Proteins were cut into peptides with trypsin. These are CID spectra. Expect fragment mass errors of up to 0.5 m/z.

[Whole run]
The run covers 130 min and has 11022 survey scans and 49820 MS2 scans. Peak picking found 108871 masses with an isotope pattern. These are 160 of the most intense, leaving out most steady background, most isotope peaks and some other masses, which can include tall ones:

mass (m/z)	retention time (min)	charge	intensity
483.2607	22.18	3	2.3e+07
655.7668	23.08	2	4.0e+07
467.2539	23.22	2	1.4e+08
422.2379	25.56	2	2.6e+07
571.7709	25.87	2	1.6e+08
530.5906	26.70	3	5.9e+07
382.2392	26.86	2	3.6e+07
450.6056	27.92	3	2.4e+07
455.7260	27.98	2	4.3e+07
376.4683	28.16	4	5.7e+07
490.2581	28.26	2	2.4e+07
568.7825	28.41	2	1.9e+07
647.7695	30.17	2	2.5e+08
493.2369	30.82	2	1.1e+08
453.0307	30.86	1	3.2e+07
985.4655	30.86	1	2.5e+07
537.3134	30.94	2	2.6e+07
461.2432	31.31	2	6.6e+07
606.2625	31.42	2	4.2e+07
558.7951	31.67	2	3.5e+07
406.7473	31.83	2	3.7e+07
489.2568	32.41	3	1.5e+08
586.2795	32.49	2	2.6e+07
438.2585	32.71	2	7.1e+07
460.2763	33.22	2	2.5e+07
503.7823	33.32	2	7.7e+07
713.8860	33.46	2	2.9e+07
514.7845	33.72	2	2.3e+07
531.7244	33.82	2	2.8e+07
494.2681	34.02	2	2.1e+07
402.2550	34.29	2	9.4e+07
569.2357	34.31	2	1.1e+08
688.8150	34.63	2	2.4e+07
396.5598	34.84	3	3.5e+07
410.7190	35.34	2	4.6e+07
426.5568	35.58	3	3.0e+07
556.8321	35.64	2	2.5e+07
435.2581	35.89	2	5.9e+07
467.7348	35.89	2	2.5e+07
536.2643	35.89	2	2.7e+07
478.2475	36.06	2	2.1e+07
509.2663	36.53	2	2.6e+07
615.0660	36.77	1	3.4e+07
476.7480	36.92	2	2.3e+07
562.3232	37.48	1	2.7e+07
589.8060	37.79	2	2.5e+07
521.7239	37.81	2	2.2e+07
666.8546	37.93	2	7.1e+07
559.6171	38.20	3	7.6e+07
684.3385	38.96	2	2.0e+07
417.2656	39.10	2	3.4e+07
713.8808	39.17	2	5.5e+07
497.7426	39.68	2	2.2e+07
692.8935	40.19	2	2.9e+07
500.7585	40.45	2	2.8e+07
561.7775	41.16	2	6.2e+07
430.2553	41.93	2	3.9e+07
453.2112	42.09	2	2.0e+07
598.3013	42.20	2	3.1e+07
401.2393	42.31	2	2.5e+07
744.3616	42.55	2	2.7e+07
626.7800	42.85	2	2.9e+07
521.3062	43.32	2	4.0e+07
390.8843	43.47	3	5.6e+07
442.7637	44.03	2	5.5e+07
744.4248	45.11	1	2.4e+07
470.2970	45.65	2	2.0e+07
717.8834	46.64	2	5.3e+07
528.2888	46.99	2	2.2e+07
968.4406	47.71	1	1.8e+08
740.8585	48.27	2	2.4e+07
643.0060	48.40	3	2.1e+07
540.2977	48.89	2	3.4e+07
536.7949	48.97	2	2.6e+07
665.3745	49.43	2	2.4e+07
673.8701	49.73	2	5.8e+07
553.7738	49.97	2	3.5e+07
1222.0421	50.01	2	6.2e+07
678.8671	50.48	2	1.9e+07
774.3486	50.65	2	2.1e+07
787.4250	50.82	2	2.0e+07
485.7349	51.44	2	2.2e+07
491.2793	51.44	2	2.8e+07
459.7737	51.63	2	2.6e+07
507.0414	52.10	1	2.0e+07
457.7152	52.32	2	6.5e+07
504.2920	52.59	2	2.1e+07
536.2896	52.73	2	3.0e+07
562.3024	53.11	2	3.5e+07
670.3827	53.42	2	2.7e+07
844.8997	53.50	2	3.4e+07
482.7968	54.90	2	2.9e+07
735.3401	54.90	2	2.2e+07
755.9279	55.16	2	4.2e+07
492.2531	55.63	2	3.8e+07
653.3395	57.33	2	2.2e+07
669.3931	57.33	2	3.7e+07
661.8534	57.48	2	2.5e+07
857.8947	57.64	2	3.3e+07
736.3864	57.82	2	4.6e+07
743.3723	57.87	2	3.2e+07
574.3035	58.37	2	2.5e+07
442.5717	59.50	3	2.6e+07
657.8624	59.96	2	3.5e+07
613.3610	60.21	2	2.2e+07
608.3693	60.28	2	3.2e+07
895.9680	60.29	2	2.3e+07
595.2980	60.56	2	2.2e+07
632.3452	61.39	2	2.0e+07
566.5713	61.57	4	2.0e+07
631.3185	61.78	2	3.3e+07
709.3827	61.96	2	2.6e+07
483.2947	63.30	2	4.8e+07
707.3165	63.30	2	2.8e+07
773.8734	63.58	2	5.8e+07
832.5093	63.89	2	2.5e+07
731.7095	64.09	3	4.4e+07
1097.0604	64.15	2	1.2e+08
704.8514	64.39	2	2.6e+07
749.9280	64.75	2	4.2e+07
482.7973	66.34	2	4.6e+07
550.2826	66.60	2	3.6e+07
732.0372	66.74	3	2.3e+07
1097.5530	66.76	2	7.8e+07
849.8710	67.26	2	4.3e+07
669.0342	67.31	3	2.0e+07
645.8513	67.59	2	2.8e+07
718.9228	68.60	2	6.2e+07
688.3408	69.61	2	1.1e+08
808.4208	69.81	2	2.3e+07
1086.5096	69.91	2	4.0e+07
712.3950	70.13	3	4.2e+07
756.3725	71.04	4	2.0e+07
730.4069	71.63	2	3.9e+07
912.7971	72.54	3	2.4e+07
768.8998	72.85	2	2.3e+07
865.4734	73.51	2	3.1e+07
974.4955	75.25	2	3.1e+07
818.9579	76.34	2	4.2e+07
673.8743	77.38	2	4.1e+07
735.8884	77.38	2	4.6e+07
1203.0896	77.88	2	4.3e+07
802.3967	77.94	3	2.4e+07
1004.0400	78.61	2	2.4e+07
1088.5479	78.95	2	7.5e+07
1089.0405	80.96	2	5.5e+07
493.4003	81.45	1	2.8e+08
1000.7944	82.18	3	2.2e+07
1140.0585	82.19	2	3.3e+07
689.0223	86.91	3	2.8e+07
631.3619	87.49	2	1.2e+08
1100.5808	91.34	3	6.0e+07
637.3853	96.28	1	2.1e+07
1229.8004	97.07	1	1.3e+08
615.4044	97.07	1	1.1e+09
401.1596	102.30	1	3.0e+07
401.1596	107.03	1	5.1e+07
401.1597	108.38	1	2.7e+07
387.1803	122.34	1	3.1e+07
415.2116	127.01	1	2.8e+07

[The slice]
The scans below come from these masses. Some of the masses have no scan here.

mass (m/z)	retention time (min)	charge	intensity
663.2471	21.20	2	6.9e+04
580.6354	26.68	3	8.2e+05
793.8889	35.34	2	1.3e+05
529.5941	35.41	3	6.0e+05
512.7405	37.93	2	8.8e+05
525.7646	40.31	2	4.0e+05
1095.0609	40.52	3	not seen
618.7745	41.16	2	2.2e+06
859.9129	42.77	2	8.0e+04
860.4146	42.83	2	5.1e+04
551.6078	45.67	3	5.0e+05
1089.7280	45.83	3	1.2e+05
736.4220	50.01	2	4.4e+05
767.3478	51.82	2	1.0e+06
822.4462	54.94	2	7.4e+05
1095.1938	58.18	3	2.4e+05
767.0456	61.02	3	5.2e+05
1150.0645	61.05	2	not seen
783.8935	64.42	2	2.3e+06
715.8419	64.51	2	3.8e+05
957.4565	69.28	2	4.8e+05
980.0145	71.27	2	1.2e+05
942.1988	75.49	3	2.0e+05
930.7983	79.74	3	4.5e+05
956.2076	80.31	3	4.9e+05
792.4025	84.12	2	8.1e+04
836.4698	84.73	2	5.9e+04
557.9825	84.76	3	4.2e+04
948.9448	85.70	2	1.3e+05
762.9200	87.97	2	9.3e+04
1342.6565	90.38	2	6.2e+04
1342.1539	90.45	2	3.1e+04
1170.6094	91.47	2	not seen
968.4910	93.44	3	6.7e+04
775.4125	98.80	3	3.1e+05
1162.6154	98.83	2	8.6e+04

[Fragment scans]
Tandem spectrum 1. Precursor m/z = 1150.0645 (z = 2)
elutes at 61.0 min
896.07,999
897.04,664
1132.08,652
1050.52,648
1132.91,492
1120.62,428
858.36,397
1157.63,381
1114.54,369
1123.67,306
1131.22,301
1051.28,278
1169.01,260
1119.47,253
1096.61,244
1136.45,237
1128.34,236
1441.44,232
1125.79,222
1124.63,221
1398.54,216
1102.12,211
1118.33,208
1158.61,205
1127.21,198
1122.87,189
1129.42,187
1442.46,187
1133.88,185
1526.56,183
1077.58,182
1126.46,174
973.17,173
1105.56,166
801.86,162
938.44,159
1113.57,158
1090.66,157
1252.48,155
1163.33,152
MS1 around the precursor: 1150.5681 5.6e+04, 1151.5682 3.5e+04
Fragment matches: 858.36 = y_8; 973.17 = y_9 +D; 1136.45 = y_10 +Y; 1398.54 = y_12 +FD; 1526.56 = y_13 +Q; 1050.52 = y_18++; 1114.54 = y_19++ +K; 1163.33 = b_10; 1441.44 = b_12 +YD; 1119.47 = y_10-NH3; 1442.46 = b_12 13C
Best match: AKPAEYLQFDYDGLDQNLAK
Confidence in the match: good

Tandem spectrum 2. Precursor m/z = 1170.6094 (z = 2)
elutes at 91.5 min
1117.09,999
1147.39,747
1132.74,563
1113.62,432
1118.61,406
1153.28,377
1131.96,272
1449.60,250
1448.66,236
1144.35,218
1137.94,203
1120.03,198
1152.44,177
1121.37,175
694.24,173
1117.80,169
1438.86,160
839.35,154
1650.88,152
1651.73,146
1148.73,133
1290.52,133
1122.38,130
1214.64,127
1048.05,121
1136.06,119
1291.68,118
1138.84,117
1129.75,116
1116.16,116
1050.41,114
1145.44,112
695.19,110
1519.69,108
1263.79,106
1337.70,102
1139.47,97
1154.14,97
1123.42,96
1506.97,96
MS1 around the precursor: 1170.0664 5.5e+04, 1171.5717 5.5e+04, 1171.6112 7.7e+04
Fragment matches: 694.24 = y_6; 1290.52 = y_12; 1448.66 = y_14 +GT; 1519.69 = y_15 +A; 1050.41 = b_11; 1449.60 = y_14 13C
Best match: FVFLGAGEAGTGIAELIALEM[+15.9949]SK
Confidence in the match: tentative

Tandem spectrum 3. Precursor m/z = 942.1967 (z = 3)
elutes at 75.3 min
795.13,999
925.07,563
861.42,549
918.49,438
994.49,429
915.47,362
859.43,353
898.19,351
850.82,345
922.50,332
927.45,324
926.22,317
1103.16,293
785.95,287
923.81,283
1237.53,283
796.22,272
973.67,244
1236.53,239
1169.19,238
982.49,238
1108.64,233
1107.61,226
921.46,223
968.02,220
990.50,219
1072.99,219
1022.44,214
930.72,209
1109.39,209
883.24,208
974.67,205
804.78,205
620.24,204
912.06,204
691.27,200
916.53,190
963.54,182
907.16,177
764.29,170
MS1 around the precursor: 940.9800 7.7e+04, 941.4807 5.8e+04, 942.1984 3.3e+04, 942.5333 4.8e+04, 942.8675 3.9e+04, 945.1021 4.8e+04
Fragment matches: 620.24 = y_6; 691.27 = y_7 +A; 861.42 = y_9 +GL; 795.13 = y_17++; 859.43 = y_18++ +E; 1022.44 = y_21++ +VLI; 994.49 = b_10; 1107.61 = b_11 +I; 1236.53 = b_12 +E; 982.49 = b_20++; 1103.16 = b_23++ +GLA; 764.29 = b_8-H2O; 973.67 = b_20-H2O++
Best match: GLIKPGESVLIEPTSGNTGIGLAFIAAAK
Confidence in the match: good

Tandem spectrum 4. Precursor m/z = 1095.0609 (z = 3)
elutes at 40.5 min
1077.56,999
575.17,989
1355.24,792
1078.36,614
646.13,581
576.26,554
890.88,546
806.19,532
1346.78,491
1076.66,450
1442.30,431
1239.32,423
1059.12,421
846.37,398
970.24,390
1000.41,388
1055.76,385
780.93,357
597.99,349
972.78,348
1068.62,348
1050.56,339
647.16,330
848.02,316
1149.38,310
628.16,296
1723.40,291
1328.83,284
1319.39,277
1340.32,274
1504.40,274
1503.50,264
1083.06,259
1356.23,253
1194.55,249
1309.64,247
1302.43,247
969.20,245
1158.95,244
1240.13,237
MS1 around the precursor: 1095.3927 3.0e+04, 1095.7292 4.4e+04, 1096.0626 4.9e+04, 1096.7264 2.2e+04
Fragment matches: 575.17 = y_5; 646.13 = y_6 +A; 806.19 = y_7 +C[+57.0215]; 969.20 = y_8 +Y; 890.88 = y_16++; 972.78 = y_17++ +Y; 1328.83 = y_23++; 628.16 = b_6; 1340.32 = b_12; 1503.50 = b_13 +Y; 1355.24 = b_24++; 1055.76 = b_19-H2O++; 780.93 = y_14++ or b_14++; 1239.32 = b_11 or b_22++; 1319.39 = b_23++ or y_23-H2O++; 1723.40 = b_15 or y_15; 1504.40 = b_13 13C
Best match: GSPC[+57.0215]PEGM[+15.9949]C[+57.0215]C[+57.0215]STYGYC[+57.0215]GSTDAYC[+57.0215]APGNC[+57.0215]K
Confidence in the match: good

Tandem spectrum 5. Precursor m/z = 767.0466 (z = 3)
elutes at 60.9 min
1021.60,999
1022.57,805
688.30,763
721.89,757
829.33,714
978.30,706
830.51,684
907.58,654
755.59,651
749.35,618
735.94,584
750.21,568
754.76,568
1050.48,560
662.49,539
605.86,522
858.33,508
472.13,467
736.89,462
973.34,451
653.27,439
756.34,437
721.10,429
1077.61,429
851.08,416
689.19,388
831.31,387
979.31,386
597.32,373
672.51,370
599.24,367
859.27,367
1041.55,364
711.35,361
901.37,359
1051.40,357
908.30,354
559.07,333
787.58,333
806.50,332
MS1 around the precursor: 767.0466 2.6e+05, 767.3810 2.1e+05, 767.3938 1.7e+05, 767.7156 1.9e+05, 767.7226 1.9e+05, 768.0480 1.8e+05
The same neutral mass as scan 1, at another charge and at about the same time. Shared peaks include scan 1's y_8, y_9 and y_18++.
Fragment matches: 688.30 = y_6; 858.33 = y_8 +GL; 973.34 = y_9 +D; 1050.48 = y_18++; 901.37 = b_8; 721.10 = b_12++; 806.50 = b_14++ +GL; 1041.55 = b_18++; 689.19 = y_6 13C
Best match: AKPAEYLQFDYDGLDQNLAK
Confidence in the match: good

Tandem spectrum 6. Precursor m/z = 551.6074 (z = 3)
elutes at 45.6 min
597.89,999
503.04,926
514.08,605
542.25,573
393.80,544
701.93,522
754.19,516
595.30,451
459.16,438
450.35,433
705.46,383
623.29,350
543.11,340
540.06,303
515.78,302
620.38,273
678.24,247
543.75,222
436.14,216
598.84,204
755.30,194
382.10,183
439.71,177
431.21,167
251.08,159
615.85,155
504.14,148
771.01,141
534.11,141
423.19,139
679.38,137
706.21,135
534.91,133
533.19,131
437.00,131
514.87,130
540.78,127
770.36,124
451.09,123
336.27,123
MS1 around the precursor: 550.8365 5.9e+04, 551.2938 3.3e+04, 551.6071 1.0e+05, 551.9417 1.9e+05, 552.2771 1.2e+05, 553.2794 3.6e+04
Fragment matches: 423.19 = y_3 +LYK; 623.29 = y_5 +AE; 597.89 = y_10++; 701.93 = y_12++ +AH; 770.36 = y_13++ +H; 514.08 = y_13+++; 251.08 = b_2 +IH; 459.16 = b_4 +AH; 336.27 = b_6++ +PD; 393.80 = b_7++ +D; 450.35 = b_8++ +I; 515.78 = b_9++ +M; 615.85 = b_11++ +AE; 503.04 = b_13+++ +LY; 431.21 = a_4; 754.19 = y_6 or b_13++
Best match: IHAHPDDIMAELYK
Confidence in the match: firm

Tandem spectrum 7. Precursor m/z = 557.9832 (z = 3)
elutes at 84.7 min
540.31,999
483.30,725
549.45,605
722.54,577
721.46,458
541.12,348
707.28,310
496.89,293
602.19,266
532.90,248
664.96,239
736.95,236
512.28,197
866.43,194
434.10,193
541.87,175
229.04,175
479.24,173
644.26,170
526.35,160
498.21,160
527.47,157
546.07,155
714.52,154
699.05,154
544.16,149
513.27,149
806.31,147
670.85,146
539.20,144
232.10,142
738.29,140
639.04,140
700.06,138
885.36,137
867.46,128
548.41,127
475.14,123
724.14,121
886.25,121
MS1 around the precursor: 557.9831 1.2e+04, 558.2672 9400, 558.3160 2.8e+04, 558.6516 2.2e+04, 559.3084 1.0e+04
Fragment matches: 479.24 = y_4; 707.28 = y_6 +VE; 806.31 = y_7 +V; 722.54 = y_14++; 229.04 = b_2 +ID; 526.35 = b_5 +PSI; 866.43 = b_9; 483.30 = b_10++ +V; 532.90 = b_11++ +V; 670.85 = b_13++ +EF; 664.96 = y_13-H2O++; 498.21 = a_5; 867.46 = b_9 13C
Best match: IDPSILGGLVVEFGQK
Confidence in the match: good

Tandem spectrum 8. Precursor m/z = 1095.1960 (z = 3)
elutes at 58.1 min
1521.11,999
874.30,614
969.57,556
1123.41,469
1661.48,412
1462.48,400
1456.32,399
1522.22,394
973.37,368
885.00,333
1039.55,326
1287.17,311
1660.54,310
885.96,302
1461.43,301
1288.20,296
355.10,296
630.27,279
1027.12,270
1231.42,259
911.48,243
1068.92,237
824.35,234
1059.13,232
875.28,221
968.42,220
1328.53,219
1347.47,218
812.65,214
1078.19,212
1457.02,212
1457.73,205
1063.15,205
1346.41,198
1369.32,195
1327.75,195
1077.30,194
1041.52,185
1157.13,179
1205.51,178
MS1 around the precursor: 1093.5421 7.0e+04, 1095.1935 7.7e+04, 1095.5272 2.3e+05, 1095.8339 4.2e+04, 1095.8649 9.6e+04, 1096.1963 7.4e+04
Fragment matches: 630.27 = y_6; 874.30 = y_8 +DE; 973.37 = y_9 +V; 1231.42 = y_11 +EE; 1346.41 = y_12 +D; 1461.43 = y_13 +D; 1660.54 = y_15 +AQ; 1123.41 = y_21++; 1287.17 = y_24++ +ISK; 824.35 = b_8; 911.48 = b_9 +S; 1039.55 = b_10 +K; 812.65 = b_16++; 969.57 = b_19++ +AQD; 1027.12 = b_20++ +D; 1205.51 = b_23++ +EEV; 1327.75 = b_25++ +DE; 1456.32 = b_28++ +TGV; 1521.11 = b_29++ +E; 355.10 = y_3-H2O; 1328.53 = y_12-H2O; 1369.32 = b_26-H2O++; 875.28 = y_8 13C
Best match: APDLSNIISKPETSAVAQDDEEVDETGVEPK
Confidence in the match: good

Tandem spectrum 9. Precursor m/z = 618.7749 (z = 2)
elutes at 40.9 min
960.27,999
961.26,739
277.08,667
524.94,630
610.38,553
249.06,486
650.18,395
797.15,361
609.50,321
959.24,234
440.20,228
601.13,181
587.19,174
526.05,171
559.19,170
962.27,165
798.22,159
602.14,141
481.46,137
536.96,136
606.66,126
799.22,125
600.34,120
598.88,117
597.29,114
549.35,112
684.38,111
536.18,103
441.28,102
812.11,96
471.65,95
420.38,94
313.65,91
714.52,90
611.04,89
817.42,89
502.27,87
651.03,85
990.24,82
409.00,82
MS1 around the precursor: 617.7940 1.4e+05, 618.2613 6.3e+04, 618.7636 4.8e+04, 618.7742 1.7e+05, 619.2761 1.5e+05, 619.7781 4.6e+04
Fragment matches: 420.38 = y_4; 549.35 = y_5 +E; 650.18 = y_6 +T; 797.15 = y_7 +F; 960.27 = y_8 +Y; 277.08 = b_2 +FE; 440.20 = b_3 +Y; 587.19 = b_4 +F; 817.42 = b_6 +TE; 249.06 = a_2; 559.19 = a_4; 609.50 = precursor-H2O++; 651.03 = y_6 13C; 798.22 = y_7 13C; 961.26 = y_8 13C
Best match: FEYFTEGDTK
Confidence in the match: firm

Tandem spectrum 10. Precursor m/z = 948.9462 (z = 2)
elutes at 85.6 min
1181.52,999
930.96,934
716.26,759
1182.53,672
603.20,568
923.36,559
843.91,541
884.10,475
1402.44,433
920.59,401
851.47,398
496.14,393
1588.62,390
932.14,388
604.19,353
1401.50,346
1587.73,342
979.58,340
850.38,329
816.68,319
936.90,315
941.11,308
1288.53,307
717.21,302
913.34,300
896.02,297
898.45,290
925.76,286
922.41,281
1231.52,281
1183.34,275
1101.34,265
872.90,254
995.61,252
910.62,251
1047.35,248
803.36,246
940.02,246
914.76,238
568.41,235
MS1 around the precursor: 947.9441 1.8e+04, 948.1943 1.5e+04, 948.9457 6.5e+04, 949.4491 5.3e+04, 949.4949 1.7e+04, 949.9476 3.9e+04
Fragment matches: 496.14 = y_3 +WYK; 850.38 = y_6 +PWA; 979.58 = y_7 +E; 1181.52 = y_9 +SD; 843.91 = y_13++; 603.20 = b_5; 716.26 = b_6 +I; 803.36 = b_7 +S; 1047.35 = b_9 +DE; 1401.50 = b_12 +PWA; 1587.73 = b_13 +W; 940.02 = precursor-H2O++; 717.21 = b_6 13C; 1182.53 = y_9 13C; 1588.62 = b_13 13C
Best match: [-17.0265]-QVTQYISDEPWAWYK
Confidence in the match: firm

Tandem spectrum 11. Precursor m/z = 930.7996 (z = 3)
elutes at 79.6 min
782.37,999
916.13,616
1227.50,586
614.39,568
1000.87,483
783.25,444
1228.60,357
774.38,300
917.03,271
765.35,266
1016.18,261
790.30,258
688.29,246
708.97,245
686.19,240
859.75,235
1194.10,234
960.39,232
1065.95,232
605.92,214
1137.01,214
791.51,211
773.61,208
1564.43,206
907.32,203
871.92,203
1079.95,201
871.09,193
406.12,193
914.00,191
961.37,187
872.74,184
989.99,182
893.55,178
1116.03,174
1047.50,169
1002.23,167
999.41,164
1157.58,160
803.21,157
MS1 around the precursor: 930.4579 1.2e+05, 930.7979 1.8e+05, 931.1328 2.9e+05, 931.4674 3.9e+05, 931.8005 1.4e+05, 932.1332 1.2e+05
Fragment matches: 406.12 = y_4; 790.30 = y_8; 960.39 = y_10 +GL; 1227.50 = y_13 +PGI; 614.39 = y_13++; 688.29 = y_14++ +F; 708.97 = b_12++; 782.37 = b_13++ +F; 859.75 = b_15++ +PG; 916.13 = b_16++ +I; 1000.87 = b_18++ +GL; 1079.95 = b_20++ +GT; 1137.01 = b_21++ +L; 907.32 = b_16-NH3++ or b_16-H2O++; 1228.60 = y_13 13C
Best match: IGHC[+57.0215]NQANNMYLFPGIGLGTLLSGSR
Confidence in the match: good

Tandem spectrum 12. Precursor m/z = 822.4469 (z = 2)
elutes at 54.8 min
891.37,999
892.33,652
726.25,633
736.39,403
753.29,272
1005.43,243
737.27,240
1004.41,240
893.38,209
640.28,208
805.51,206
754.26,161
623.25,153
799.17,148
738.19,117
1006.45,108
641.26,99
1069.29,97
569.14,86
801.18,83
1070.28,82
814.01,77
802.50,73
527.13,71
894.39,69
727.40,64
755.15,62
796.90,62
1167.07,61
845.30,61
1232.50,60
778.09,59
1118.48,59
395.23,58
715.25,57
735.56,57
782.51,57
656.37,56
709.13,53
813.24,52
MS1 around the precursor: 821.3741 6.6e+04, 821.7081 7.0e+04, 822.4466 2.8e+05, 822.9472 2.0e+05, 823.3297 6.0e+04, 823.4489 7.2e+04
Fragment matches: 891.37 = y_9; 1004.41 = y_10 +I; 527.13 = b_5; 640.28 = b_6 +L; 753.29 = b_7 +I; 395.23 = b_4-H2O; 623.25 = b_6-NH3; 736.39 = b_7-NH3; 1005.43 = b_10-NH3; 641.26 = b_6 13C; 737.27 = b_7-NH3 13C; 754.26 = b_7 13C; 892.33 = y_9 13C; 1006.45 = b_10-NH3 13C
Best match: LLDANLIPTATASESK
Confidence in the match: good

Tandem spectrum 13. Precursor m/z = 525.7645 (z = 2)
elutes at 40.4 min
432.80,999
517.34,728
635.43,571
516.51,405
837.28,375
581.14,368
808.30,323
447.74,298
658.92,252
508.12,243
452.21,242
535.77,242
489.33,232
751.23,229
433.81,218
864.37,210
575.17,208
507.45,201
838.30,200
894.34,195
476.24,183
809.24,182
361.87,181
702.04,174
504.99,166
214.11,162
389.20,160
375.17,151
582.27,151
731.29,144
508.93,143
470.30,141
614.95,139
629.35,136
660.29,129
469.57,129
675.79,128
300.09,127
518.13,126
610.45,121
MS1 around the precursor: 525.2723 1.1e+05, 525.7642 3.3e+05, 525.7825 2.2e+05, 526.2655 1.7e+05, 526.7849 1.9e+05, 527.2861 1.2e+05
Fragment matches: no assignments
Best match: no reliable match

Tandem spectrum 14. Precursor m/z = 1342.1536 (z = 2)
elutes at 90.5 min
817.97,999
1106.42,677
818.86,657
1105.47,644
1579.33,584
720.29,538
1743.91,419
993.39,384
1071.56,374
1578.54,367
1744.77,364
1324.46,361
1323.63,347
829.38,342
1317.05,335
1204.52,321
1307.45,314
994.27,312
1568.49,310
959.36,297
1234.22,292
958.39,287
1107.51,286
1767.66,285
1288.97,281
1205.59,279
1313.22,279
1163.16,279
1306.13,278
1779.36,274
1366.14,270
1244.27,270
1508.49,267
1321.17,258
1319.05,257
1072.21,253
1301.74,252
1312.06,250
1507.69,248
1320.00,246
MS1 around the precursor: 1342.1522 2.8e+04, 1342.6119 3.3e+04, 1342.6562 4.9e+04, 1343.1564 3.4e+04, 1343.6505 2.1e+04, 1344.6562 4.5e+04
Fragment matches: 829.38 = y_8; 958.39 = y_9 +E; 1105.47 = y_10 +F; 1204.52 = y_11 +V; 1578.54 = b_16; 1205.59 = y_11 13C
Best match: FALADAGDGVDDANFVFETANAAILR
Confidence in the match: tentative

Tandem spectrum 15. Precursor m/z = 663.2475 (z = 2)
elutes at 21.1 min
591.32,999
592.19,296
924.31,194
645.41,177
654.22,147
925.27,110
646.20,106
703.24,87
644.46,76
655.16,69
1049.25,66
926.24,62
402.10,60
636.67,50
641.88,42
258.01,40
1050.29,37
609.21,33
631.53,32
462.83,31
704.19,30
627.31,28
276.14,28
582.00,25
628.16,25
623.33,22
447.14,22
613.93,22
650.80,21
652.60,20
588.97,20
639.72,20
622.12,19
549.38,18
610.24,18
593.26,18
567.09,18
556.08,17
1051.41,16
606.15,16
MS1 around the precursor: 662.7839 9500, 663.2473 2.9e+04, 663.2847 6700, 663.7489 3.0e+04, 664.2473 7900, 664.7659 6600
Fragment matches: no assignments
Best match: no reliable match

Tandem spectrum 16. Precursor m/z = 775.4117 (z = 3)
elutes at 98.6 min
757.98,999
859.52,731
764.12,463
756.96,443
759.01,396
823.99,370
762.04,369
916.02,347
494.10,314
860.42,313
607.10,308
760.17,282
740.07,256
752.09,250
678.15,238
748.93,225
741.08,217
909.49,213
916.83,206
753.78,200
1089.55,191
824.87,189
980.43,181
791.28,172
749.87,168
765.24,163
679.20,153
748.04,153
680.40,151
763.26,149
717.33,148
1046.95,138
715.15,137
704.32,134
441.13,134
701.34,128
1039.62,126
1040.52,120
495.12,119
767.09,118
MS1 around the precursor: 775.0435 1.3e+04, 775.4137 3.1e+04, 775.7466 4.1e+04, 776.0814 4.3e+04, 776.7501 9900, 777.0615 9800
Fragment matches: 494.10 = y_4; 607.10 = y_5 +L; 678.15 = y_6 +A; 791.28 = y_7 +I; 717.33 = y_14++; 909.49 = y_19++; 1039.62 = y_21++ +FL; 823.99 = b_17++; 859.52 = b_18++ +A; 916.02 = b_19++ +L; 980.43 = b_20++ +E; 1089.55 = b_22++ or y_22++; 495.12 = y_4 13C
Best match: FVFLGAGEAGTGIAELIALEMSK
Confidence in the match: good

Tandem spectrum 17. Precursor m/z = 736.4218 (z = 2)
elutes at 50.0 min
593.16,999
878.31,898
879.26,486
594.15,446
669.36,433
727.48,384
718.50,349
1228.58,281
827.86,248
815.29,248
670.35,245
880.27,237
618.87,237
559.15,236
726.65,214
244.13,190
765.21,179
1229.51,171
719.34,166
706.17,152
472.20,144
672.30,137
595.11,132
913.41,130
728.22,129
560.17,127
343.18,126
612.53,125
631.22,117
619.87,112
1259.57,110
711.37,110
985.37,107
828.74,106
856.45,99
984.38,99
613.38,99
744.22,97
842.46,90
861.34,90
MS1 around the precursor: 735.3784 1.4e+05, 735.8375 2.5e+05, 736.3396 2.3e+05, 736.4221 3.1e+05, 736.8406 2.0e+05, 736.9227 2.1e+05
Fragment matches: 244.13 = y_2 +PK; 343.18 = y_3 +V; 472.20 = y_4 +E; 559.15 = y_5 +S; 672.30 = y_6 +L; 856.45 = y_8 +LA; 984.38 = y_10 +GA; 1259.57 = y_13 +SST; 913.41 = b_10; 1228.58 = b_13 +SEV; 711.37 = b_8-H2O; 727.48 = precursor-H2O++; 1229.51 = b_13 13C
Best match: IVSSTGALALSEVPK
Confidence in the match: firm

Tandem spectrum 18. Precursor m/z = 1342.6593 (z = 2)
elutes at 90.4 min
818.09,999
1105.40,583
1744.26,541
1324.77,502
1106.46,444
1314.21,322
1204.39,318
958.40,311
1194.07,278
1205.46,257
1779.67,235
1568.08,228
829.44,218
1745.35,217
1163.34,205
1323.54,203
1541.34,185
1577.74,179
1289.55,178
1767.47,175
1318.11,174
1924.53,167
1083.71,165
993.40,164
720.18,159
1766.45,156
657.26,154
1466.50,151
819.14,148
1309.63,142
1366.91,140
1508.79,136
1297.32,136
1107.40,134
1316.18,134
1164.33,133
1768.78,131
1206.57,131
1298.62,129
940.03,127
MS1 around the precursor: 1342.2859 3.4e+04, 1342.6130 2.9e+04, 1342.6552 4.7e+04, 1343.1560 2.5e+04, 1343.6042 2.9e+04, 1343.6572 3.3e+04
Fragment matches: 657.26 = y_6; 829.44 = y_8 +TA; 958.40 = y_9 +E; 1105.40 = y_10 +F; 1204.39 = y_11 +V; 1766.45 = y_16; 1083.71 = y_21++; 818.09 = b_9; 819.14 = b_9 13C; 1106.46 = y_10 13C; 1205.46 = y_11 13C; 1767.47 = y_16 13C
Best match: FALADAGDGVDDANFVFETANAAILR isolated at M+1
Confidence in the match: good

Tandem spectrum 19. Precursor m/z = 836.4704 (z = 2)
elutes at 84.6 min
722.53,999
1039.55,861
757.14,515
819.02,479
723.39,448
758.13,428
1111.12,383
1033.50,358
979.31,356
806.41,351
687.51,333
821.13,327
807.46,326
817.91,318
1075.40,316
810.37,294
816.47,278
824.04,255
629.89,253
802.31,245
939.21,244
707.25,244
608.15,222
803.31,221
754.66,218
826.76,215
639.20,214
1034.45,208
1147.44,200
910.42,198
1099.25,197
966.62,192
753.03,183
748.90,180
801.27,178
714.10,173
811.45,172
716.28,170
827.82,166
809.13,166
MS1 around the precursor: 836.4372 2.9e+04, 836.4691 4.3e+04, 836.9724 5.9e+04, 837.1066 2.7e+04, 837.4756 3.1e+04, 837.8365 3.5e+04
Same neutral mass as scan 7, at another charge and at about the same time. The peaks in common include that scan's y_6, y_7 and y_14++.
Fragment matches: 608.15 = y_5; 707.25 = y_6 +V; 806.41 = y_7 +V; 1033.50 = y_10 +GGL; 722.53 = y_14++; 639.20 = b_6; 1034.45 = y_10 13C
Best match: IDPSILGGLVVEFGQK
Confidence in the match: good

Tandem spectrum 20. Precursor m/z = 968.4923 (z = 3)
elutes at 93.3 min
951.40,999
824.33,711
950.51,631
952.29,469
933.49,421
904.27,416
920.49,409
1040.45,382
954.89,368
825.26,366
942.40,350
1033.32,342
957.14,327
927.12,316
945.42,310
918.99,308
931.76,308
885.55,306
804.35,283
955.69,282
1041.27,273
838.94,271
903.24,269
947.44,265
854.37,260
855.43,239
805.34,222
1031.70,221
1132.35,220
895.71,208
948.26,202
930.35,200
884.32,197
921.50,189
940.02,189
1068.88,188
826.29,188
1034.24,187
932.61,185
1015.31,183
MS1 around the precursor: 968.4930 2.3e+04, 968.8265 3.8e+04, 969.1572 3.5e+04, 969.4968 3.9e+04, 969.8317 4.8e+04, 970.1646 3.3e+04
Fragment matches: 824.33 = y_7; 1040.45 = b_18++; 825.26 = y_7 13C
Best match: FETLLFQWANSLNQGAQMPLPC[+57.0215]PIK
Confidence in the match: tentative

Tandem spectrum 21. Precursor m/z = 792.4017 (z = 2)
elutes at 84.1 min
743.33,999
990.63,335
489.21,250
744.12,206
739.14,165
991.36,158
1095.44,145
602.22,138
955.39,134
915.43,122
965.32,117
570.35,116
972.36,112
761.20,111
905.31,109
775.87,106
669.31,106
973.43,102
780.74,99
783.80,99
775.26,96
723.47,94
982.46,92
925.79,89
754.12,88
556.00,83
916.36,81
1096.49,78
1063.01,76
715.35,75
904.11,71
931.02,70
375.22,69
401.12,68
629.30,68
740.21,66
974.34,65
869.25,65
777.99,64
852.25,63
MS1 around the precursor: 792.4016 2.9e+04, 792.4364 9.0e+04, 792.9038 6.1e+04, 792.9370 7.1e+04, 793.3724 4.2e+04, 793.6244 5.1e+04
Fragment matches: 401.12 = y_3 +LIR; 629.30 = y_5 +DL; 972.36 = y_8 +EDV; 955.39 = b_8
Best match: SYDFVEDVDLLIR
Confidence in the match: good

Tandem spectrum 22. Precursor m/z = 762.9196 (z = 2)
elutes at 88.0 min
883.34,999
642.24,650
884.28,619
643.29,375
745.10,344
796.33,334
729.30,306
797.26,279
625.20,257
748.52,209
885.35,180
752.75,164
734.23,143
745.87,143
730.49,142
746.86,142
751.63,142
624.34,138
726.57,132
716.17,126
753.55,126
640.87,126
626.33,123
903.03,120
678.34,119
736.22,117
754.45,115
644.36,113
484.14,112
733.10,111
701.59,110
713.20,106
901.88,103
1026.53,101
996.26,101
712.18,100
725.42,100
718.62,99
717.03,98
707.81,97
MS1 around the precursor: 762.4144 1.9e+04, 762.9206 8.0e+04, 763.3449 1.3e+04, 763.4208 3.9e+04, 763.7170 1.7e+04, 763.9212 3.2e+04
Fragment matches: 796.33 = y_7; 883.34 = y_8 +S; 996.26 = y_9 +L; 642.24 = b_6; 729.30 = b_7 +S; 1026.53 = b_10 +PSI; 624.34 = b_6-H2O; 625.20 = b_6-NH3; 626.33 = b_6-NH3 13C; 730.49 = b_7 13C; 884.28 = y_8 13C
Best match: ITNVTLSPSIIFGY
Confidence in the match: tentative

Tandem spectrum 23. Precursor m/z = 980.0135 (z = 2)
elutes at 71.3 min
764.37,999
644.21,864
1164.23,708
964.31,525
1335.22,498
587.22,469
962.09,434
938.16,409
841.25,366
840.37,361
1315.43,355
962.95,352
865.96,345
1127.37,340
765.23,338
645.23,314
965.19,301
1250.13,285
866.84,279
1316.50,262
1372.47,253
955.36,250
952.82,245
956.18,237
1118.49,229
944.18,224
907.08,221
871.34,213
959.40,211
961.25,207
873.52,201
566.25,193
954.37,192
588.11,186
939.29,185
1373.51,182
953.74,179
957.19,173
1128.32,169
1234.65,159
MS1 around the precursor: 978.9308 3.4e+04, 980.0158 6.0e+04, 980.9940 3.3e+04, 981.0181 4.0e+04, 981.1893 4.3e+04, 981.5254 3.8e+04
Fragment matches: 871.34 = y_8; 1315.43 = y_12; 1372.47 = y_13 +G; 955.36 = b_9-H2O; 587.22 = b_5 or y_5; 644.21 = y_6 or b_6; 1316.50 = y_12 13C; 1373.51 = y_13 13C
Best match: IFNVLGETVDNLGPVDTR
Confidence in the match: good

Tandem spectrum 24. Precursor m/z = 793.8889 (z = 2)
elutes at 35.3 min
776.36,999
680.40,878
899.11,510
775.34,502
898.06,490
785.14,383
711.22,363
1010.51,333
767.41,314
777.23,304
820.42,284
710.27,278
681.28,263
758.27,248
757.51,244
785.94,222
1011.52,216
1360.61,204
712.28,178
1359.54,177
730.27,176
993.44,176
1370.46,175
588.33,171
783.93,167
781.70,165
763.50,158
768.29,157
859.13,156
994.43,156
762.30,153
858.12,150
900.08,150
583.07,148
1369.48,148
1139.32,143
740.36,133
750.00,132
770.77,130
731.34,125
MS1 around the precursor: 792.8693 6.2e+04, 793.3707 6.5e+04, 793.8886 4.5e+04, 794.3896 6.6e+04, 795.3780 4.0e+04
Fragment matches: 588.33 = y_5; 1010.51 = y_9; 1139.32 = y_10 +E; 1359.54 = y_12 +GY; 680.40 = y_12++; 1369.48 = b_12; 993.44 = y_9-NH3; 785.14 = precursor-H2O++; 1011.52 = y_9 13C
Best match: NIGYEGSYDKLEAK
Confidence in the match: good

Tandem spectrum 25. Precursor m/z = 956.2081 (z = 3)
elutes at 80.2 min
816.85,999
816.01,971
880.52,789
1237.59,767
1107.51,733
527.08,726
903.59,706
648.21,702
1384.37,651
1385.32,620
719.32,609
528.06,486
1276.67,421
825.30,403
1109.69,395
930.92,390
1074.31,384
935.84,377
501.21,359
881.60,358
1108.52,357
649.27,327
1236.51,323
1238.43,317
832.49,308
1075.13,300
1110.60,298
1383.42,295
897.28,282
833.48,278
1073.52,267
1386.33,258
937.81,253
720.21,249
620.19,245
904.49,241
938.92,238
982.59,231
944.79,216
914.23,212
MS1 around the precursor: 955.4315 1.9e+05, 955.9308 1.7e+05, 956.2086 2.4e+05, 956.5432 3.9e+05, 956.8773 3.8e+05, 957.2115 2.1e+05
Fragment matches: 501.21 = y_5; 648.21 = y_6 +F; 719.32 = y_7 +A; 832.49 = y_8 +L; 903.59 = y_9 +A; 1073.52 = y_11 +GI; 816.01 = y_17++; 880.52 = y_18++ +E; 1107.51 = b_11; 1236.51 = b_12 +E; 897.28 = b_18++; 982.59 = b_20++ +GI; 1074.31 = b_22++ +AL; 649.27 = y_6 13C; 720.21 = y_7 13C; 904.49 = y_9 13C; 1108.52 = b_11 13C
Best match: GLIKPGESVLIEPTSGNTGIALAFIAAAR
Confidence in the match: good

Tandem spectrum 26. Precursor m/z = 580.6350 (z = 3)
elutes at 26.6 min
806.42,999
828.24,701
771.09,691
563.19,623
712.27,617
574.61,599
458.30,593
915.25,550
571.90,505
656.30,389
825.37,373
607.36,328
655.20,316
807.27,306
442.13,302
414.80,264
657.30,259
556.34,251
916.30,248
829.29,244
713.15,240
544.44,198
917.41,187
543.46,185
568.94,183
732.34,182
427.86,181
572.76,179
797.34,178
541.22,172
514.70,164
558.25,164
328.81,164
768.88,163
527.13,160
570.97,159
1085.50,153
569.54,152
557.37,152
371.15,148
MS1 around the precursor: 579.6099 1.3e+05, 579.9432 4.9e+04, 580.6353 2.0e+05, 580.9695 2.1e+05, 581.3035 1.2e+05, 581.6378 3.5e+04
Fragment matches: 371.15 = y_3 +SHK; 442.13 = y_4 +A; 541.22 = y_5 +V; 656.30 = y_6 +D; 828.24 = y_8 +GD; 414.80 = y_8++; 915.25 = y_9 +S; 458.30 = y_9++; 514.70 = y_10++ +I; 1085.50 = y_11 +G; 543.46 = y_11++; 806.42 = y_17++; 556.34 = b_6; 655.20 = b_7 +V; 712.27 = b_8 +G; 825.37 = b_9 +I; 771.09 = y_16++ or y_7; 797.34 = b_17++ or y_17-H2O++; 574.61 = precursor-H2O+++; 713.15 = b_8 13C; 829.29 = y_8 13C; 916.30 = y_9 13C
Best match: KAGAEVVGISGDDVASHK
Confidence in the match: firm

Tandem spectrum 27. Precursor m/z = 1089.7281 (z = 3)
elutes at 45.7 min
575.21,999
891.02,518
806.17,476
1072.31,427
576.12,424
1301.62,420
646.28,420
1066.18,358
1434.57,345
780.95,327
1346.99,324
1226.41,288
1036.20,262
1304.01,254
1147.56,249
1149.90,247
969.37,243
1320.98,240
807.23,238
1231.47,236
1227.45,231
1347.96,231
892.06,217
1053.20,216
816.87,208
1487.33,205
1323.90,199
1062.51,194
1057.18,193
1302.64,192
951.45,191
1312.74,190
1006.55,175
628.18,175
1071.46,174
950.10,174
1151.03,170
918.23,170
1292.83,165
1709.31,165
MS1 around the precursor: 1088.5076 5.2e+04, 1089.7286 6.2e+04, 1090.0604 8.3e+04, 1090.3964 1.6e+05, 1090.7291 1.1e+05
Against scan 4, the neutral mass is about 16.00 Da lighter. The peaks in common include scan 4's b_6, y_5, y_6, y_7, y_8 and y_16++. Moved by the same mass, divided by the ion's charge: that scan's b_13 to 1487.33, b_24++ to 1346.99.
Fragment matches: 575.21 = y_5; 646.28 = y_6 +A; 806.17 = y_7 +C[+57.0215]; 969.37 = y_8 +Y; 780.95 = y_14++; 891.02 = y_16++ +GY; 1066.18 = y_19++ +STY; 1226.41 = y_21++ +C[+57.0215]C[+57.0215]; 628.18 = b_6; 1487.33 = b_13; 1006.55 = b_18++; 1057.18 = b_19++ +T; 1149.90 = b_21++ +DA; 1231.47 = b_22++ +Y; 1346.99 = b_24++ +C[+57.0215]A; 951.45 = y_8-H2O; 576.12 = y_5 13C; 807.23 = y_7 13C
Best match: GSPC[+57.0215]PEGMC[+57.0215]C[+57.0215]STYGYC[+57.0215]GSTDAYC[+57.0215]APGNC[+57.0215]K
Confidence in the match: good

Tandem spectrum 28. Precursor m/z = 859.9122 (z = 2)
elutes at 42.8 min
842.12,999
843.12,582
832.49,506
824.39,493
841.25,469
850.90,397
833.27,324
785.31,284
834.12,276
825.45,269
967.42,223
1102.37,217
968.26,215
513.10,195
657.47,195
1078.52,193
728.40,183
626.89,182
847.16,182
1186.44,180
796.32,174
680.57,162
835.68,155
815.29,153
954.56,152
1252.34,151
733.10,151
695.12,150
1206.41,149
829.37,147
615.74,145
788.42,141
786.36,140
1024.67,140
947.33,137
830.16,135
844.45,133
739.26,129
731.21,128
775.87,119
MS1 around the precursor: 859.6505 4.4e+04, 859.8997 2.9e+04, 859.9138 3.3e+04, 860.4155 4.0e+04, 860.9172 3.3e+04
Fragment matches: 728.40 = y_6; 785.31 = y_7 +G; 1206.41 = y_10 +C[+57.0215]C[+57.0215]T; 775.87 = y_13++ +TQD; 824.39 = y_14++ +P; 513.10 = b_5; 815.29 = b_7-H2O or y_14-H2O++; 850.90 = precursor-H2O++; 786.36 = y_7 13C
Best match: APTQDC[+57.0215]C[+57.0215]TGLQQVLK
Confidence in the match: firm

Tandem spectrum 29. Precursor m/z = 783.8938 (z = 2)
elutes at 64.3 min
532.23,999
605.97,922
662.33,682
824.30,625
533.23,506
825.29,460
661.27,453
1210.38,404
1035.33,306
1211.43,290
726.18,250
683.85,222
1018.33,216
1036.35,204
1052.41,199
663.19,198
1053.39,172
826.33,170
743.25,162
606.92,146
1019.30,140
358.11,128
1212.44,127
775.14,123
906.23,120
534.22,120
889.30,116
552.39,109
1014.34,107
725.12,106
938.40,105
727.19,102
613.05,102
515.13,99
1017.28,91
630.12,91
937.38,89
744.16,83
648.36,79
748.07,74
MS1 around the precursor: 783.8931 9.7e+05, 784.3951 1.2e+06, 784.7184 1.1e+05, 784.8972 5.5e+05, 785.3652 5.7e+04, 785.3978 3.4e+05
Fragment matches: 532.23 = y_4; 661.27 = y_5 +E; 824.30 = y_6 +Y; 937.38 = y_7 +I; 1052.41 = y_8 +D; 648.36 = y_10++ +NE; 683.85 = y_11++ +A; 515.13 = b_5; 630.12 = b_6 +D; 743.25 = b_7 +I; 906.23 = b_8 +Y; 1035.33 = b_9 +E; 613.05 = b_6-NH3; 726.18 = b_7-NH3; 889.30 = b_8-NH3; 1017.28 = b_9-H2O; 1018.33 = b_9-NH3; 358.11 = a_4; 727.19 = b_7-NH3 13C; 744.16 = b_7 13C; 1019.30 = b_9-NH3 13C; 1036.35 = b_9 13C
Best match: SLANEDIYEPFLR
Confidence in the match: firm

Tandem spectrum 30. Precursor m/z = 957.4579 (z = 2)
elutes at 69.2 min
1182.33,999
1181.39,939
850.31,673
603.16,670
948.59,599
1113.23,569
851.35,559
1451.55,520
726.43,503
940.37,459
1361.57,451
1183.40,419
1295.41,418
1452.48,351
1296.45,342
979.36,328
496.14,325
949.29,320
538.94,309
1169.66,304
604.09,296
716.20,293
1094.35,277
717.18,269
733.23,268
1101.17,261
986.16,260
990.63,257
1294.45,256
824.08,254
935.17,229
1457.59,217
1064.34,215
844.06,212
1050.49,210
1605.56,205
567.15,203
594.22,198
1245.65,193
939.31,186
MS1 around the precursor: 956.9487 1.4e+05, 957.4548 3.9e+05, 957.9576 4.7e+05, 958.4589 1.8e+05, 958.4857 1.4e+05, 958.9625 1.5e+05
Against scan 10, this peptide measures about 17.02 Da heavier. Shared peaks include scan 10's y_3, y_6, y_7, y_9 and y_13++. Moved by the same mass: that scan's b_6 to 733.23, b_9 to 1064.34.
Fragment matches: 496.14 = y_3 +WYK; 567.15 = y_4 +A; 850.31 = y_6 +PW; 979.36 = y_7 +E; 1094.35 = y_8 +D; 1181.39 = y_9 +S; 1294.45 = y_10 +I; 1457.59 = y_11 +Y; 844.06 = y_13++ +TQ; 733.23 = b_6; 1064.34 = b_9 +SDE; 603.16 = b_5-NH3; 716.20 = b_6-NH3; 948.59 = precursor-H2O++; 949.29 = precursor-NH3++; 604.09 = b_5-NH3 13C
Best match: QVTQYISDEPWAWYK
Confidence in the match: firm

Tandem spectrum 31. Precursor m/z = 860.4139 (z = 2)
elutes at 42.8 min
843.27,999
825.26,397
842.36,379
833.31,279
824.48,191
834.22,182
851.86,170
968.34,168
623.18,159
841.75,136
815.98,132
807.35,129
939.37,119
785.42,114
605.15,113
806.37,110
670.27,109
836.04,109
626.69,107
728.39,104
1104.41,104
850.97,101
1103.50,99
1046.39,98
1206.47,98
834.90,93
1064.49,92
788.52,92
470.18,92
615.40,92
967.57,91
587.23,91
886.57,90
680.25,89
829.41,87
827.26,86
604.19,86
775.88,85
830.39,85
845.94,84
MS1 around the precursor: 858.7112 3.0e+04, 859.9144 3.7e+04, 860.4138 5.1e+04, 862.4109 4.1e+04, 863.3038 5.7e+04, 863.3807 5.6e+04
Fragment matches: 615.40 = y_5; 728.39 = y_6 +L; 785.42 = y_7 +G; 886.57 = y_8 +T; 1046.39 = y_9 +C[+57.0215]; 1206.47 = y_10 +C[+57.0215]; 775.88 = y_13++ +TQD; 824.48 = y_14++ +P; 833.31 = b_7; 1104.41 = b_10 +TGL; 850.97 = precursor-H2O++; 834.22 = b_7 13C
Best match: APTQDC[+57.0215]C[+57.0215]TGLQQVLK isolated at M+1
Confidence in the match: firm

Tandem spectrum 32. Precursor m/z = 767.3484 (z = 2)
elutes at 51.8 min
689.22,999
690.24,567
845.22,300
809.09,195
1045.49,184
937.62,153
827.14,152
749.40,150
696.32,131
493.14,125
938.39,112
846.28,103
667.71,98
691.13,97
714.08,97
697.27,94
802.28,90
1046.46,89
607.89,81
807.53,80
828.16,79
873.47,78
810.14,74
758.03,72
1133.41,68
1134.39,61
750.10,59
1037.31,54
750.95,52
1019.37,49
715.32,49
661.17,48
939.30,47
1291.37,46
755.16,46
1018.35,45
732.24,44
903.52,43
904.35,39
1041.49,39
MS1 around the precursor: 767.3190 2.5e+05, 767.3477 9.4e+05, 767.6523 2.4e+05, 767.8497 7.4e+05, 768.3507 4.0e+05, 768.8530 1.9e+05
Fragment matches: 493.14 = y_3 +C[+57.0215]WK; 689.22 = y_5 +PV; 802.28 = y_6 +L; 903.52 = y_7 +T; 1018.35 = y_8 +D; 1133.41 = y_9 +D; 667.71 = y_11++ +AE; 732.24 = b_7; 845.22 = b_8 +L; 1041.49 = b_10 +PV; 714.08 = b_7-H2O; 827.14 = b_8-H2O; 690.24 = y_5 13C; 828.16 = b_8-H2O 13C; 846.28 = b_8 13C; 1134.39 = y_9 13C
Best match: EAAEDDTLPVC[+57.0215]WK
Confidence in the match: firm

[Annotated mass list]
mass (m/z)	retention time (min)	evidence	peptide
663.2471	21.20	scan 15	not assigned
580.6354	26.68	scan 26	KAGAEVVGISGDDVASHK
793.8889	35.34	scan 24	NIGYEGSYDKLEAK
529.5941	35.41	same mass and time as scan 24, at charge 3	NIGYEGSYDKLEAK
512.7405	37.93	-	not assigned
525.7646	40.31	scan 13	not assigned
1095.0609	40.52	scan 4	GSPC[+57.0215]PEGM[+15.9949]C[+57.0215]C[+57.0215]STYGYC[+57.0215]GSTDAYC[+57.0215]APGNC[+57.0215]K
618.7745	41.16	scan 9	FEYFTEGDTK
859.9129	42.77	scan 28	APTQDC[+57.0215]C[+57.0215]TGLQQVLK
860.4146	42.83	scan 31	APTQDC[+57.0215]C[+57.0215]TGLQQVLK isolated at M+1
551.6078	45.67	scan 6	IHAHPDDIMAELYK
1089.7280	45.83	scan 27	GSPC[+57.0215]PEGMC[+57.0215]C[+57.0215]STYGYC[+57.0215]GSTDAYC[+57.0215]APGNC[+57.0215]K
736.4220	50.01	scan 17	IVSSTGALALSEVPK
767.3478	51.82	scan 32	EAAEDDTLPVC[+57.0215]WK
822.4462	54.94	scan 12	LLDANLIPTATASESK
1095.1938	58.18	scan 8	APDLSNIISKPETSAVAQDDEEVDETGVEPK
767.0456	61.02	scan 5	AKPAEYLQFDYDGLDQNLAK
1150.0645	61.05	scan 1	AKPAEYLQFDYDGLDQNLAK
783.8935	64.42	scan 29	SLANEDIYEPFLR
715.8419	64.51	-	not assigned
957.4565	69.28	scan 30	QVTQYISDEPWAWYK
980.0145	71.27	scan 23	IFNVLGETVDNLGPVDTR
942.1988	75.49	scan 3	GLIKPGESVLIEPTSGNTGIGLAFIAAAK
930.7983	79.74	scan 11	IGHC[+57.0215]NQANNMYLFPGIGLGTLLSGSR
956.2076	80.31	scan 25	GLIKPGESVLIEPTSGNTGIALAFIAAAR
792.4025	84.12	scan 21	SYDFVEDVDLLIR
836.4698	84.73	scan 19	IDPSILGGLVVEFGQK
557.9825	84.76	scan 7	IDPSILGGLVVEFGQK
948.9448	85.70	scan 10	[-17.0265]-QVTQYISDEPWAWYK
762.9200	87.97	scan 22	ITNVTLSPSIIFGY (uncertain)
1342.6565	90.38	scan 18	FALADAGDGVDDANFVFETANAAILR isolated at M+1
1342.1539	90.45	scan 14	FALADAGDGVDDANFVFETANAAILR (uncertain)
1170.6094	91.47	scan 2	FVFLGAGEAGTGIAELIALEM[+15.9949]SK (uncertain)
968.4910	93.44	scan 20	FETLLFQWANSLNQGAQMPLPC[+57.0215]PIK (uncertain)
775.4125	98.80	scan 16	FVFLGAGEAGTGIAELIALEMSK
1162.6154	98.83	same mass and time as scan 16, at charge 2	FVFLGAGEAGTGIAELIALEMSK